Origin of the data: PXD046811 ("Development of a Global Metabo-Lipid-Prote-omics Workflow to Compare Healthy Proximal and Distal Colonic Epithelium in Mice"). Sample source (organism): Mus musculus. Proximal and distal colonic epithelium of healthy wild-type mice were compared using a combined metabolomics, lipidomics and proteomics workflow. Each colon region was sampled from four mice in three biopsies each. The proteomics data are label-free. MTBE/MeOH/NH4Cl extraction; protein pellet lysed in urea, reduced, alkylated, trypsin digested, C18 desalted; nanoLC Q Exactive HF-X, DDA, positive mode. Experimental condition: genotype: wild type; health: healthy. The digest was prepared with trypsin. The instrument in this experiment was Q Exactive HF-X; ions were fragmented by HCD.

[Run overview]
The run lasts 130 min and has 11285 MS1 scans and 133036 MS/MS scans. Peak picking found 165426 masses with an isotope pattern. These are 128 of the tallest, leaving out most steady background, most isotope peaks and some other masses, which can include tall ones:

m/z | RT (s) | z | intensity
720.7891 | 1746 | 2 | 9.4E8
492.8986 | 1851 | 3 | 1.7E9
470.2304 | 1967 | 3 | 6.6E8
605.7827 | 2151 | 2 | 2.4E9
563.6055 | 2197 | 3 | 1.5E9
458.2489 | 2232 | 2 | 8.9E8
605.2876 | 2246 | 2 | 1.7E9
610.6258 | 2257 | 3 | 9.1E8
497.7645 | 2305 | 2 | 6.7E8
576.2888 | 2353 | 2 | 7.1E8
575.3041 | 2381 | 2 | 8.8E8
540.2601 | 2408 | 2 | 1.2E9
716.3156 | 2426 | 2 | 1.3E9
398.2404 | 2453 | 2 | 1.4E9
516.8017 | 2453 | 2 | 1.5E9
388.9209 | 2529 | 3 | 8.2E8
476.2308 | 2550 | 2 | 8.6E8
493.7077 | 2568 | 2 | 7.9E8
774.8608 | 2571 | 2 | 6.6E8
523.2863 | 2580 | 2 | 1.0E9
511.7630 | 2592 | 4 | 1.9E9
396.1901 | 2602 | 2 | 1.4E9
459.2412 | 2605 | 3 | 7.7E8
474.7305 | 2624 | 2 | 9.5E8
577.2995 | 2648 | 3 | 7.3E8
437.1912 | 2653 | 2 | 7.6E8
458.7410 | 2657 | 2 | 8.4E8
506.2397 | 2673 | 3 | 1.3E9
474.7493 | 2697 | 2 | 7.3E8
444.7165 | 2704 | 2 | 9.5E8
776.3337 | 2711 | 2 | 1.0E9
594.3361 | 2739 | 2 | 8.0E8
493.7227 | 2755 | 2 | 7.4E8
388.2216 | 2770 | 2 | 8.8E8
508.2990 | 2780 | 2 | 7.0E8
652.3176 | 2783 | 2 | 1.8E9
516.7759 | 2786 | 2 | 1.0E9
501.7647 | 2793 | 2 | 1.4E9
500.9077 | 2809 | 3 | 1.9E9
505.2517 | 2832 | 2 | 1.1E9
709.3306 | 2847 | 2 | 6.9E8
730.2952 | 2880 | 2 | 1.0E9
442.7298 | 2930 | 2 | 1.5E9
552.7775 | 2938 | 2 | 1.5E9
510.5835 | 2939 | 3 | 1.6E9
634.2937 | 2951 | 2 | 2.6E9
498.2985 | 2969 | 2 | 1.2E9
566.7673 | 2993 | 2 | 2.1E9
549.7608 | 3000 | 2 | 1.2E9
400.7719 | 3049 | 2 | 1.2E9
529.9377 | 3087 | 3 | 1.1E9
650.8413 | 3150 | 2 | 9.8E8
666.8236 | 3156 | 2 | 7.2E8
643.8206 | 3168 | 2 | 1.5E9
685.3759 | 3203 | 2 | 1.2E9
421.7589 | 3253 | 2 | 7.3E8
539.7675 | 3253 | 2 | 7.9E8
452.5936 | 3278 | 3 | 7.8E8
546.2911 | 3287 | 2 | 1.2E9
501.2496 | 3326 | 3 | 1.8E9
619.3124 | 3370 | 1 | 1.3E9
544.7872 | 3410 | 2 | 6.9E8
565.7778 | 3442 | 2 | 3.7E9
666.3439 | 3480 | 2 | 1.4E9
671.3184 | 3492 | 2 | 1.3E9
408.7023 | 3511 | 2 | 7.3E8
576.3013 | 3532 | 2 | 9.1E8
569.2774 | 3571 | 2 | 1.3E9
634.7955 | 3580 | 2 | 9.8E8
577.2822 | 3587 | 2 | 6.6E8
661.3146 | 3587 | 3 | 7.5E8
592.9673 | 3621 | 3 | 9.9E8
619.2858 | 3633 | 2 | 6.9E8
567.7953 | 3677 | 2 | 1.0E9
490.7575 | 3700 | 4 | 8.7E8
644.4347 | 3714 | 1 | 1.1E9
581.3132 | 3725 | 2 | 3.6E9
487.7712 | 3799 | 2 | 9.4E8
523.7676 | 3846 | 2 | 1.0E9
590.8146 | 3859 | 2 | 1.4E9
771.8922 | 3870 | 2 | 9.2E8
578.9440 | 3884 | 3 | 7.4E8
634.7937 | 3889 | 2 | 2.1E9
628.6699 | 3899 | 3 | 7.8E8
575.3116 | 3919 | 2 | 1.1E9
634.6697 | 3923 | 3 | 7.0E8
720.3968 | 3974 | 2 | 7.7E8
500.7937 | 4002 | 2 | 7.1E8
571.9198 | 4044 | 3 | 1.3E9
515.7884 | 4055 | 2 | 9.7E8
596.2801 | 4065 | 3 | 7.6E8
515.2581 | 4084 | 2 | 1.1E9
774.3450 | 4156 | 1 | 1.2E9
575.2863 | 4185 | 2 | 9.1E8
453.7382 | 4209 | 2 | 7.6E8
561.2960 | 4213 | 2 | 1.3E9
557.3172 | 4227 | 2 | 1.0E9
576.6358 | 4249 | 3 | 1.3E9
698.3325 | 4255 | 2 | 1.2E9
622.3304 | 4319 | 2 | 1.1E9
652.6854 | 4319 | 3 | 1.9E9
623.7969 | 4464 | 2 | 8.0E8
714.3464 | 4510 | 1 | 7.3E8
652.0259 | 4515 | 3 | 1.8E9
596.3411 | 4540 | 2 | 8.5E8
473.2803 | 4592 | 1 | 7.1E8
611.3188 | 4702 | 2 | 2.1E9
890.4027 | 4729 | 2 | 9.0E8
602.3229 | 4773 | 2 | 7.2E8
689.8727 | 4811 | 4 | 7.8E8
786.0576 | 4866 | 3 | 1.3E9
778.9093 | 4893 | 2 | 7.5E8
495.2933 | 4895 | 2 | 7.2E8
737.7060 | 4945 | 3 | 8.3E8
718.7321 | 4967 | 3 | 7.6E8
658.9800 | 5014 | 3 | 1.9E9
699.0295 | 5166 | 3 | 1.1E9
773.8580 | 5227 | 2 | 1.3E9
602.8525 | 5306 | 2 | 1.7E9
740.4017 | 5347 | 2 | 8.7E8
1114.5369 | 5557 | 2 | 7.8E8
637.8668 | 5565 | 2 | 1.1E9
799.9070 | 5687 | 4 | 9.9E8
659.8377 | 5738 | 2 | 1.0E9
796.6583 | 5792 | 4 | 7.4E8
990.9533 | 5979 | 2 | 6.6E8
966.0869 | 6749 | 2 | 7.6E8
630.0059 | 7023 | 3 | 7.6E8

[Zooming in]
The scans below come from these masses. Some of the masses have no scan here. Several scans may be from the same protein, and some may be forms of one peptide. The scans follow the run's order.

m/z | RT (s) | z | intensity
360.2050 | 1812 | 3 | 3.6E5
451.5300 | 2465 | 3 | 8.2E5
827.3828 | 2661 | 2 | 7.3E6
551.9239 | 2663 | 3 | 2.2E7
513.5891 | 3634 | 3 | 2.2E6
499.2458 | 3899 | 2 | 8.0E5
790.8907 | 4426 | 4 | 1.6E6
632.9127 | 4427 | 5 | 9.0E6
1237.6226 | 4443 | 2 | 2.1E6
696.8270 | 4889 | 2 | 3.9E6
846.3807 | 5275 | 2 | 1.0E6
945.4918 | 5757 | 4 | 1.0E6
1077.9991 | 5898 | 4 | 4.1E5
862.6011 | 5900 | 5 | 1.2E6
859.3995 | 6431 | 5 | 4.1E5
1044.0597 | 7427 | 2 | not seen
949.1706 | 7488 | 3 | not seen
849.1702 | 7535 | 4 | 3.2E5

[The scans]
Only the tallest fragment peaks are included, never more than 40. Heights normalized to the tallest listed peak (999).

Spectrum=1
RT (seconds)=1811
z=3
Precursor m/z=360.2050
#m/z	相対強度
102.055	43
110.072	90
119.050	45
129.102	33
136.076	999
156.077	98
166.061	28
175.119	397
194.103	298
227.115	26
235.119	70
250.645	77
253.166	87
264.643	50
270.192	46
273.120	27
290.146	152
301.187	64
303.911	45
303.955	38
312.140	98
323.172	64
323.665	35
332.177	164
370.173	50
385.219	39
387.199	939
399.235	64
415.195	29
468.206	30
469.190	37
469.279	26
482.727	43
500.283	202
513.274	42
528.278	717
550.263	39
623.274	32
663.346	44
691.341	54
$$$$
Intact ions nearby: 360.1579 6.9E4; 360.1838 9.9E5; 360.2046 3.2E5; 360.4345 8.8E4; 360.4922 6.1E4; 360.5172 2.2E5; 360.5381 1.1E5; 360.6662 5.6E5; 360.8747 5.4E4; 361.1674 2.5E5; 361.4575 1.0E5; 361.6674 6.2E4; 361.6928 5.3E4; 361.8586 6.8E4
Proposed peptide: unassigned

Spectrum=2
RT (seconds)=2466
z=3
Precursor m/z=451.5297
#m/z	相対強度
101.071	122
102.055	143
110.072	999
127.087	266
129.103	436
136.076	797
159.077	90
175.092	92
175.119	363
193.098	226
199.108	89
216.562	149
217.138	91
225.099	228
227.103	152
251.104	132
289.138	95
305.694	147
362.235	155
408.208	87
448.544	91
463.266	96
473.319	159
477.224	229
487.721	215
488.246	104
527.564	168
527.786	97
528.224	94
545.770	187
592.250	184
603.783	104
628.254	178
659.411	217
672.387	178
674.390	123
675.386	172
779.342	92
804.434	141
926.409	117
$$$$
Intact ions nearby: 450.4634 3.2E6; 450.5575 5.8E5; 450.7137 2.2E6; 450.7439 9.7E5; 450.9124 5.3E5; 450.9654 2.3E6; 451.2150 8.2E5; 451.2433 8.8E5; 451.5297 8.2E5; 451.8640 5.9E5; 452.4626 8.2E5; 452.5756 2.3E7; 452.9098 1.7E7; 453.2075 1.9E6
Proposed peptide: AMSHFSEEC(+57.02)VR
Probability correct: 90%
Protein: Serine/threonine-protein kinase TBK1 (Tbk1, Q9WUN2)
Peaks accounted for: 175.119 -> y1, 779.342 -> y6, 926.409 -> y7, 175.092 -> a2, 102.055 -> imm E, 110.072 -> imm H

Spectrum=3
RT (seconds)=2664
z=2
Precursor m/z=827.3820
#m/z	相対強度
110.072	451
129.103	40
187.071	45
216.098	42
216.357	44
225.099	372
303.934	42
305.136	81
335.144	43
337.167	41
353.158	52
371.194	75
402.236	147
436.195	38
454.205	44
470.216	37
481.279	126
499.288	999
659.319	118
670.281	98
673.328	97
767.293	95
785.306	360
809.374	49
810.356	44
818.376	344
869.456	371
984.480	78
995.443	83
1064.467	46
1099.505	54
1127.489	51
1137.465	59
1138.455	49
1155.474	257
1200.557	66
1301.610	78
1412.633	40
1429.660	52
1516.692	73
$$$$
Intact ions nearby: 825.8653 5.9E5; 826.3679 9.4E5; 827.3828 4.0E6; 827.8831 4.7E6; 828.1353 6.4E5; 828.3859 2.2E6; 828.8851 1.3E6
Proposed peptide: HSQTTDDPLC(+57.02)PPGTK
Probability correct: 99%
Protein: Collagen alpha-1(IV) chain (Col4a1, P02463)
Peaks accounted for: 402.236 -> y4, 499.288 -> y5, 659.319 -> y6, 869.456 -> y8, 984.480 -> y9, 1099.505 -> y10, 1200.557 -> y11, 1301.610 -> y12, 1429.660 -> y13, 1516.692 -> y14, 225.099 -> b2, 353.158 -> b3, 454.205 -> b4, 670.281 -> b6, 785.306 -> b7, 995.443 -> b9, 1155.474 -> b10, 129.103 -> y1-H2O, 481.279 -> y5-H2O, 1412.633 -> y13-NH3, 335.144 -> b3-H2O, 436.195 -> b4-H2O, 767.293 -> b7-H2O, 1137.465 -> b10-H2O, 1138.455 -> b10-NH3, 818.376 -> p-H2O²⁺, 216.098 -> int(SQ), 110.072 -> imm H

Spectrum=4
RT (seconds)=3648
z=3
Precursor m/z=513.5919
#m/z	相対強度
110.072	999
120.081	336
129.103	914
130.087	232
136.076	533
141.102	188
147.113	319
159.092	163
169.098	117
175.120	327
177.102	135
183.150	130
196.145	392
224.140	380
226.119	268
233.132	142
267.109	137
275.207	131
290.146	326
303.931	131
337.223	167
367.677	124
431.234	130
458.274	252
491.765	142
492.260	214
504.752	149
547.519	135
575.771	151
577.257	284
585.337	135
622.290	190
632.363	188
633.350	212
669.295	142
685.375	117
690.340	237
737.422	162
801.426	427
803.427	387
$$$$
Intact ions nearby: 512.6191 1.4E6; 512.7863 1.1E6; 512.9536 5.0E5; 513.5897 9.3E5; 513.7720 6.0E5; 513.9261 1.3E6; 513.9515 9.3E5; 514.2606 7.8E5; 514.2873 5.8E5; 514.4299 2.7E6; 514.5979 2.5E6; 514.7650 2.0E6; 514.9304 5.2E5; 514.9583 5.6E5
Proposed peptide: M(+15.99)IKPFFHSLC(+57.02)DK
Probability correct: 90%
Protein: Thioredoxin (Txn, P10639)
Peaks accounted for: 147.113 -> y1, 622.290 -> y5, 575.771 -> y9²⁺, 633.350 -> b5, 129.103 -> y1-H2O, 130.087 -> y1-NH3, 233.132 -> a2, 110.072 -> imm H, 120.081 -> imm F

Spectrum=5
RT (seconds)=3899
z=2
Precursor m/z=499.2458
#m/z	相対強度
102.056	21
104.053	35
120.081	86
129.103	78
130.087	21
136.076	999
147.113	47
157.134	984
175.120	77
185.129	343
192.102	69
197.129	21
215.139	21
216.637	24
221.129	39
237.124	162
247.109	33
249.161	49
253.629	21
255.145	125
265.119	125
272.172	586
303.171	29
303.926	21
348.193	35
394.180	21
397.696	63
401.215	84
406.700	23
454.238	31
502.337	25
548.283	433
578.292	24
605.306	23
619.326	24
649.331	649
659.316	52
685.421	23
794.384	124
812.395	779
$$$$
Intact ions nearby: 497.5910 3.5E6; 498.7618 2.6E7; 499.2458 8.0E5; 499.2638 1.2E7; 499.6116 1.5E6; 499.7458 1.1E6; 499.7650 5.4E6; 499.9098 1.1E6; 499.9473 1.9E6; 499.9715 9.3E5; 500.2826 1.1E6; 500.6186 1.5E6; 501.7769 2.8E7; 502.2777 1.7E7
Proposed peptide: none found
A peptide near this m/z would explain some peaks: ALYTFEPR (2+, m/z 498.76): 175.120 -> y1, 185.129 -> b2, 272.172 -> y2, 348.193 -> b3, 401.215 -> y3, 548.283 -> y4, 649.331 -> y5, 812.395 -> y6

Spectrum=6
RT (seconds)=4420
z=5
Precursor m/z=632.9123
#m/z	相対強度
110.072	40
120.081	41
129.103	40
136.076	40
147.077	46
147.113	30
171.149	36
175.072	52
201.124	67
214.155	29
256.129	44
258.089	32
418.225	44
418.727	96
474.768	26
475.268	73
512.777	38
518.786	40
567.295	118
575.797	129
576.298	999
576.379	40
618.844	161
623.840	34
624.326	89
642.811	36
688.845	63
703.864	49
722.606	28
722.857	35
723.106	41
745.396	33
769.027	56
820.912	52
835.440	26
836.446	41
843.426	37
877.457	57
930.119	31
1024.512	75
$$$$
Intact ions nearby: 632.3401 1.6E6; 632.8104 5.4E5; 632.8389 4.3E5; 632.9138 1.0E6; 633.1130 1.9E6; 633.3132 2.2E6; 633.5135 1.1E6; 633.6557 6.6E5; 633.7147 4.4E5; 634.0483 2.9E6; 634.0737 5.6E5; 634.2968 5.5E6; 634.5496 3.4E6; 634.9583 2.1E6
Proposed peptide: SSVVDDMVHSNHVLYAPGERPDHC(+57.02)VVIK
Probability correct: 90%
Protein: Inositol-3-phosphate synthase 1 (Isyna1, Q9JHU9)
Peaks accounted for: 147.113 -> y1, 418.225 -> y10³⁺, 703.864 -> y12²⁺, 820.912 -> y14²⁺, 877.457 -> y15²⁺, 930.119 -> y24³⁺, 175.072 -> b2, 129.103 -> y1-H2O, 256.129 -> b3-H2O, 147.077 -> a2, 110.072 -> imm H, 136.076 -> imm Y

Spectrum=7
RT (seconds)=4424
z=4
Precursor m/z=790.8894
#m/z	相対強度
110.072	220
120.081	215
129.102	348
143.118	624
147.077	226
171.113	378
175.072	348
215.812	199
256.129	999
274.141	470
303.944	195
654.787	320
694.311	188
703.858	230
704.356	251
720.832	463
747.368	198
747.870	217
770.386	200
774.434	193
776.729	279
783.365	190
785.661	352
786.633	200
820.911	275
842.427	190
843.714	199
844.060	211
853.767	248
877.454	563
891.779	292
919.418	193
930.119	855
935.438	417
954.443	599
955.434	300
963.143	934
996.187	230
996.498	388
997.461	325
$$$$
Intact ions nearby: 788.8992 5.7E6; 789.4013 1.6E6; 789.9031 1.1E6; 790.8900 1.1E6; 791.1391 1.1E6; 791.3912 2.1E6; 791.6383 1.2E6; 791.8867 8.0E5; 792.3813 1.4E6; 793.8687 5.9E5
The same neutral mass as scan 6, in a different charge state and at about the same time. Shared peaks include scan 6's b2, y12²⁺, y14²⁺, y15²⁺ and y24³⁺.
Proposed peptide: SSVVDDMVHSNHVLYAPGERPDHC(+57.02)VVIK
Probability correct: 90%
Protein: Inositol-3-phosphate synthase 1 (Isyna1, Q9JHU9)
Peaks accounted for: 703.858 -> y12²⁺, 820.911 -> y14²⁺, 877.454 -> y15²⁺, 776.729 -> y20³⁺, 891.779 -> y23³⁺, 930.119 -> y24³⁺, 963.143 -> y25³⁺, 175.072 -> b2, 274.141 -> b3, 654.787 -> b12²⁺, 129.102 -> y1-H2O, 256.129 -> b3-H2O, 147.077 -> a2, 786.633 -> p-NH3⁴⁺, 110.072 -> imm H, 704.356 -> y12²⁺ isotope

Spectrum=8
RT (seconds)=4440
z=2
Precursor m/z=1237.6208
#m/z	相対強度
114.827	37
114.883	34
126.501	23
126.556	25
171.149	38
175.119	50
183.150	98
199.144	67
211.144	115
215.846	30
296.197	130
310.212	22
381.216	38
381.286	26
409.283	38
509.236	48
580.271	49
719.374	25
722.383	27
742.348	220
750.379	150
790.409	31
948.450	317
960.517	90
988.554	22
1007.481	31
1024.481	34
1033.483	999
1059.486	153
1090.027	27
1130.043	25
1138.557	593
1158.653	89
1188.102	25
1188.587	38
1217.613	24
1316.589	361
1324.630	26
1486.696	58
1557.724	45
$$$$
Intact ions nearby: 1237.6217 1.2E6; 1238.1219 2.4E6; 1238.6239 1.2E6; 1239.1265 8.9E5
Proposed peptide: VVPLP(+15.99)GPP(+15.99)GAAGLP(+15.99)GSP(+15.99)GFP(+15.99)GPQGDR
Probability correct: 35%
Protein: Collagen alpha-1(IV) chain (Col4a1, P02463), if the peptide is right
Peaks accounted for: 175.119 -> y1, 742.348 -> y7, 1059.486 -> y10, 1316.589 -> y13, 1486.696 -> y15, 1557.724 -> y16, 948.450 -> y20²⁺, 1033.483 -> y22²⁺, 1090.027 -> y23²⁺, 1138.557 -> y24²⁺, 199.144 -> b2, 296.197 -> b3, 409.283 -> b4, 988.554 -> b11, 1158.653 -> b13, 1024.481 -> y22-H2O²⁺, 1130.043 -> y24-NH3²⁺, 171.149 -> a2, 381.286 -> a4, 183.150 -> int(PL-CO), 211.144 -> int(PL), 310.212 -> int(VPL), 381.216 -> int(PLP(+15.99)G), 509.236 -> int(P(+15.99)GPP(+15.99)GA)

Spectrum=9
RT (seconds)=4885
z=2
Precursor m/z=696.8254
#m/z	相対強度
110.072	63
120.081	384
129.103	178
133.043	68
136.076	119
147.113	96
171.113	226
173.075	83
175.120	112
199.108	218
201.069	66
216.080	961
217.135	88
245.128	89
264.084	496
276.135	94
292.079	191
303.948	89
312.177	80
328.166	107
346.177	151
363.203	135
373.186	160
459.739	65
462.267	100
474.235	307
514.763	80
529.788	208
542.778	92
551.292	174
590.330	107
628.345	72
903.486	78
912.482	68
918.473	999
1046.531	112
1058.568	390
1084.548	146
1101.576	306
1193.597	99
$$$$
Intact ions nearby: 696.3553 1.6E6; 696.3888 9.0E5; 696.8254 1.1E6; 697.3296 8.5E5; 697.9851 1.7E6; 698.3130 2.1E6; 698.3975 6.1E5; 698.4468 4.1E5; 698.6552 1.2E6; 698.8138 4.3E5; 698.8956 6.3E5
Proposed peptide: C(+57.02)MPTFQFYK(+43.01)K
Probability correct: 35%
Protein: Thioredoxin (Txn, P10639), if the peptide is right
Peaks accounted for: 147.113 -> y1, 628.345 -> y4, 1101.576 -> y8, 551.292 -> y8²⁺, 292.079 -> b2, 129.103 -> y1-H2O, 1084.548 -> y8-NH3, 542.778 -> y8-NH3²⁺, 133.043 -> a1, 264.084 -> a2, 328.166 -> int(PTF-H2O), 346.177 -> int(PTF), 474.235 -> int(PTFQ), 120.081 -> imm F, 136.076 -> imm Y

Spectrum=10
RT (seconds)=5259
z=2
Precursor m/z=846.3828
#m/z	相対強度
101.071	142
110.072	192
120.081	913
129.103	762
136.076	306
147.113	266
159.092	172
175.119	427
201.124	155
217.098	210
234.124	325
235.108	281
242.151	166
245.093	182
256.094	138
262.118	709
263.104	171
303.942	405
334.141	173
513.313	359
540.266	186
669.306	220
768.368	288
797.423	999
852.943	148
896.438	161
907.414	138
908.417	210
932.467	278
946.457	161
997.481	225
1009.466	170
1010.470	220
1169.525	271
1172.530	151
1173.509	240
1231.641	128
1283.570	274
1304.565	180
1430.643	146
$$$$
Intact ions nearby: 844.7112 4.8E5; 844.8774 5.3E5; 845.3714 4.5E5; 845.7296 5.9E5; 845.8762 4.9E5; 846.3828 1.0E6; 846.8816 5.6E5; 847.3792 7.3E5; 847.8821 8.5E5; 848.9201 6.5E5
Proposed peptide: FNFNGDTQVEMSFR
Probability correct: 99%
Protein: Sorbin and SH3 domain-containing protein 1 (Sorbs1, Q62417)
Peaks accounted for: 175.119 -> y1, 540.266 -> y4, 669.306 -> y5, 768.368 -> y6, 896.438 -> y7, 997.481 -> y8, 1169.525 -> y10, 1283.570 -> y11, 1430.643 -> y12, 262.118 -> b2, 245.093 -> b2-NH3, 234.124 -> a2, 101.071 -> imm Q, 120.081 -> imm F

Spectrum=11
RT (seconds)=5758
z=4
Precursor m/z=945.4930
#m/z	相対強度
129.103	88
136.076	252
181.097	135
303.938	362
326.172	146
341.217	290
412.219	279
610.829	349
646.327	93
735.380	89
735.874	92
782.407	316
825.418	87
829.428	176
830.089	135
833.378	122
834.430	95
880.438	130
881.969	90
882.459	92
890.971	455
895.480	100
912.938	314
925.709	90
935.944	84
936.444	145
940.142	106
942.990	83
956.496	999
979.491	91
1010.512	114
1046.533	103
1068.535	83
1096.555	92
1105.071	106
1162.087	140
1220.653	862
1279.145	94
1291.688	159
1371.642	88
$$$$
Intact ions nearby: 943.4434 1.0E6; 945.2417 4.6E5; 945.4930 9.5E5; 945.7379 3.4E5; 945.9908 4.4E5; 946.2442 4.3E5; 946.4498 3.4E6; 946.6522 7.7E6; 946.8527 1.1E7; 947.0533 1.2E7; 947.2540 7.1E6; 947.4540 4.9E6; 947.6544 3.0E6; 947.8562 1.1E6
Proposed peptide: NLVSHSSPLASHPAAPTLMPTVNYAPLDLPGSAEPPK at M+2
Probability correct: 90%
Protein: Homeobox protein Hox-B13 (Hoxb13, P70321)
Peaks accounted for: 341.217 -> y3, 782.407 -> y8, 895.480 -> y9, 1010.512 -> y10, 1220.653 -> y12, 610.829 -> y12²⁺, 1291.688 -> y13, 735.380 -> b15²⁺, 834.430 -> b17²⁺, 890.971 -> b18²⁺, 956.496 -> b19²⁺, 1105.071 -> b22²⁺, 1162.087 -> b23²⁺, 829.428 -> b24³⁺, 1279.145 -> b25²⁺, 129.103 -> y1-H2O, 825.418 -> b17-H2O²⁺, 881.969 -> b18-H2O²⁺, 882.459 -> b18-NH3²⁺, 1046.533 -> b21-H2O²⁺, 1096.555 -> b22-NH3²⁺, 326.172 -> int(PLD), 412.219 -> int(PTVN), 136.076 -> imm Y

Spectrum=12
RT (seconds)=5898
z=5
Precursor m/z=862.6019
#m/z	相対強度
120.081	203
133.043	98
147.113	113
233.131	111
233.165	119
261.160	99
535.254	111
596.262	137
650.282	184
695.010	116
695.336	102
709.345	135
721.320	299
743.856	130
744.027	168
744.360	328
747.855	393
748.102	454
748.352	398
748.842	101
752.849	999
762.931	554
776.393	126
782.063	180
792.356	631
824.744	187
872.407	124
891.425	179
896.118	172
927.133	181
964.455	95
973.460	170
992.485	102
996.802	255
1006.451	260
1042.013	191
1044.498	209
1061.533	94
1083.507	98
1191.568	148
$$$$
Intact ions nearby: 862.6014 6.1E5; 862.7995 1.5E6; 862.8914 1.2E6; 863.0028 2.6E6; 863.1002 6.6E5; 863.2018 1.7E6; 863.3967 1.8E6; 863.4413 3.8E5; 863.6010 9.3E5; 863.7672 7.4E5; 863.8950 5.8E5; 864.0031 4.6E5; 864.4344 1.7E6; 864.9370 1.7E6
Proposed peptide: M(+15.99)IKPFFHSLC(+57.02)DKYSNVVFLEVDVDDC(+57.02)QDVAADC(+57.02)EVK
Probability correct: 90%
Protein: Thioredoxin (Txn, P10639)
Peaks accounted for: 147.113 -> y1, 535.254 -> y4, 650.282 -> y5, 721.320 -> y6, 792.356 -> y7, 891.425 -> y8, 1006.451 -> y9, 992.485 -> b16²⁺, 1042.013 -> b17²⁺, 695.010 -> b17³⁺, 744.027 -> b18³⁺, 824.744 -> b20³⁺, 233.131 -> a2, 120.081 -> imm F, 133.043 -> imm C(cam), 744.360 -> b18³⁺ isotope

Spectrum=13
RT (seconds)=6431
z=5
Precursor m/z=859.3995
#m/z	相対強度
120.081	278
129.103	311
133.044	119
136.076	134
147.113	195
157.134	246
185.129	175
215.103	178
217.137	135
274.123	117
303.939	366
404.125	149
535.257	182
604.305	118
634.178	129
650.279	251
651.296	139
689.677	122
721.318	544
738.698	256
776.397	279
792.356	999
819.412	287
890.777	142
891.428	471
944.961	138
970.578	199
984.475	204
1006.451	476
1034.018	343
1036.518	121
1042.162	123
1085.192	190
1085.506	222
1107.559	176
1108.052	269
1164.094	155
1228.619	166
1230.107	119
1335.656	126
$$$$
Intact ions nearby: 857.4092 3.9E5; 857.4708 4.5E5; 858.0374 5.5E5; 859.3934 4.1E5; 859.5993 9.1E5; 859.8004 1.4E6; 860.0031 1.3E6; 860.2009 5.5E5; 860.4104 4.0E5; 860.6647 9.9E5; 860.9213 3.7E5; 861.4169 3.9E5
Relative to scan 12, the neutral mass is about 16.01 Da lighter. Recurring here: scan 12's y1, y4, y5, y6, y7, y8 and y9. Moved by the same mass, divided by the ion's charge: that scan's b16²⁺ to 984.475, b17²⁺ to 1034.018, b17³⁺ to 689.677, b18³⁺ to 738.698, b20³⁺ to 819.412.
Proposed peptide: MIKPFFHSLC(+57.02)DKYSNVVFLEVDVDDC(+57.02)QDVAADC(+57.02)EVK
Probability correct: 90%
Protein: Thioredoxin (Txn, P10639)
Peaks accounted for: 147.113 -> y1, 535.257 -> y4, 650.279 -> y5, 721.318 -> y6, 792.356 -> y7, 891.428 -> y8, 1006.451 -> y9, 984.475 -> b16²⁺, 1034.018 -> b17²⁺, 689.677 -> b17³⁺, 1107.559 -> b18²⁺, 738.698 -> b18³⁺, 1164.094 -> b19²⁺, 776.397 -> b19³⁺, 1228.619 -> b20²⁺, 819.412 -> b20³⁺, 1335.656 -> b22²⁺, 890.777 -> b22³⁺, 129.103 -> y1-H2O, 217.137 -> a2, 215.103 -> int(VD), 274.123 -> int(LC(+57.02)), 404.125 -> int(DC(+57.02)Q), 120.081 -> imm F, 133.044 -> imm C(cam), 136.076 -> imm Y, 1108.052 -> b18²⁺ isotope

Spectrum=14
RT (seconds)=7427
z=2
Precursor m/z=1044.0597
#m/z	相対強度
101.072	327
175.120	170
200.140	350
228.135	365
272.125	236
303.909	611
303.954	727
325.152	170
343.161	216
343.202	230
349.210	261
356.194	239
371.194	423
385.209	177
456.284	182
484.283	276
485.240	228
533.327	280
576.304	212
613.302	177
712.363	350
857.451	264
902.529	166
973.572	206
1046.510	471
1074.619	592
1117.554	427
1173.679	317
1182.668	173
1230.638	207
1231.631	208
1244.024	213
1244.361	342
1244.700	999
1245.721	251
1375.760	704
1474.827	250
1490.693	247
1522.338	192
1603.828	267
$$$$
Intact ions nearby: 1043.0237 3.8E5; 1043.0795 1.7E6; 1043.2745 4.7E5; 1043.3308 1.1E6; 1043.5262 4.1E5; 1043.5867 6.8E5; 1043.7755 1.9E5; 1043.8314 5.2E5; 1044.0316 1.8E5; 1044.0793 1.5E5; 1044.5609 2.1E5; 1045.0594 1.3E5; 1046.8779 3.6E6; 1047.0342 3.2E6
Proposed peptide: NLQEQVMAVTAQIQALTTK
Probability correct: 99%
Protein: Neuroguidin (Ngdn, Q9DB96)
Peaks accounted for: 349.210 -> y3, 533.327 -> y5, 902.529 -> y8, 973.572 -> y9, 1074.619 -> y10, 1173.679 -> y11, 1244.700 -> y12, 1375.760 -> y13, 1474.827 -> y14, 228.135 -> b2, 356.194 -> b3, 485.240 -> b4, 613.302 -> b5, 712.363 -> b6, 857.451 -> y16-H2O²⁺, 200.140 -> a2, 101.072 -> imm Q
Apparently also in the isolation window: GVDVIIEMLANENLSNDLK (2+, m/z 1044.04): 272.125 -> b3, 371.194 -> b4, 576.304 -> y5, 1046.510 -> y9, 1117.554 -> y10, 1230.638 -> y11

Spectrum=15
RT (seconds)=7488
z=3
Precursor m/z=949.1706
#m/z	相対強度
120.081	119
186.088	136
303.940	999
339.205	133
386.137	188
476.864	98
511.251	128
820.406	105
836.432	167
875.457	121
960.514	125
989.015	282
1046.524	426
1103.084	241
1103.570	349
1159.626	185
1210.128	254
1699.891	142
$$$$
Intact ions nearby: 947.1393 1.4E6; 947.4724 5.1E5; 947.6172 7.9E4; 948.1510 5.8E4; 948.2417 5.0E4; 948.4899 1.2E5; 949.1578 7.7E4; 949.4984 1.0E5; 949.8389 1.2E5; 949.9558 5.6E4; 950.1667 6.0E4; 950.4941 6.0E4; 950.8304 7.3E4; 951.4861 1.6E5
Proposed peptide: not identified

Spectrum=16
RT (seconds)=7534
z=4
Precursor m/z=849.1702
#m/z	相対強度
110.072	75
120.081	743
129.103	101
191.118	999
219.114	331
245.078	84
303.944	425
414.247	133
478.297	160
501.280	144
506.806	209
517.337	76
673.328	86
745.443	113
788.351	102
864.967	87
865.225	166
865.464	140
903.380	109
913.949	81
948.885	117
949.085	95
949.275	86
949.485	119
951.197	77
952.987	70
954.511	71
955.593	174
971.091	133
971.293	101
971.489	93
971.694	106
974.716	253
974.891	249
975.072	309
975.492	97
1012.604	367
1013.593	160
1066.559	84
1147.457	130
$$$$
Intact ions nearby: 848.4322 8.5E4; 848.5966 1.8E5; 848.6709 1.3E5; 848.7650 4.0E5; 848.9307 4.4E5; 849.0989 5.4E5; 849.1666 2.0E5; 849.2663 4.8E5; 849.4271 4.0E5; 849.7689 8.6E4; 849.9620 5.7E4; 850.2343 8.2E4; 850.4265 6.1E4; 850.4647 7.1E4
Proposed peptide: KASQYLSESIAEEIKNLVGALDEDDGDSPAAR at M+2
Probability correct: 90%
Protein: Ankyrin repeat domain-containing protein SOWAHC (Sowahc, Q8C0J6)
Peaks accounted for: 414.247 -> y4, 501.280 -> y5, 673.328 -> y7, 788.351 -> y8, 903.380 -> y9, 1147.457 -> y11, 952.987 -> b17²⁺, 1066.559 -> b20²⁺

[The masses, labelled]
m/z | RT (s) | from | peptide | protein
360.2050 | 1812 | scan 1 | no label | -
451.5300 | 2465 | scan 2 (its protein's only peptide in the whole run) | AMSHFSEEC(+57.02)VR | Tbk1 (rests on one peptide)
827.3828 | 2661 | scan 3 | HSQTTDDPLC(+57.02)PPGTK | Col4a1
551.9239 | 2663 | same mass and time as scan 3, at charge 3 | HSQTTDDPLC(+57.02)PPGTK | Col4a1
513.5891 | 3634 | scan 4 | M(+15.99)IKPFFHSLC(+57.02)DK | Txn
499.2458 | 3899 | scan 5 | no label | -
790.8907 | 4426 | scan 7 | SSVVDDMVHSNHVLYAPGERPDHC(+57.02)VVIK | Isyna1
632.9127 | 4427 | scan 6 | SSVVDDMVHSNHVLYAPGERPDHC(+57.02)VVIK | Isyna1
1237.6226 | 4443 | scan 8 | VVPLP(+15.99)GPP(+15.99)GAAGLP(+15.99)GSP(+15.99)GFP(+15.99)GPQGDR (only a guess) | Col4a1, if the peptide is right
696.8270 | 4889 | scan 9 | C(+57.02)MPTFQFYK(+43.01)K (only a guess) | Txn, if the peptide is right
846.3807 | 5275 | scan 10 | FNFNGDTQVEMSFR | Sorbs1
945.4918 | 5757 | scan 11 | NLVSHSSPLASHPAAPTLMPTVNYAPLDLPGSAEPPK at M+2 | Hoxb13
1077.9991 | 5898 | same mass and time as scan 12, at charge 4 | M(+15.99)IKPFFHSLC(+57.02)DKYSNVVFLEVDVDDC(+57.02)QDVAADC(+57.02)EVK | Txn
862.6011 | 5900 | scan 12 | M(+15.99)IKPFFHSLC(+57.02)DKYSNVVFLEVDVDDC(+57.02)QDVAADC(+57.02)EVK | Txn
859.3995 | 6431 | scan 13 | MIKPFFHSLC(+57.02)DKYSNVVFLEVDVDDC(+57.02)QDVAADC(+57.02)EVK | Txn
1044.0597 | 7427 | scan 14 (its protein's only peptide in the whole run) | NLQEQVMAVTAQIQALTTK | Ngdn (rests on one peptide)
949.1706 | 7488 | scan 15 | no label | -
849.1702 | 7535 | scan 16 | KASQYLSESIAEEIKNLVGALDEDDGDSPAAR at M+2 | Sowahc

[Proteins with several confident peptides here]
- Scans 4, 12 and 13: 2 peptides of Thioredoxin (Txn, P10639). These scans cover residues 37-72 of its 105 residues. Scan 9 may belong here too.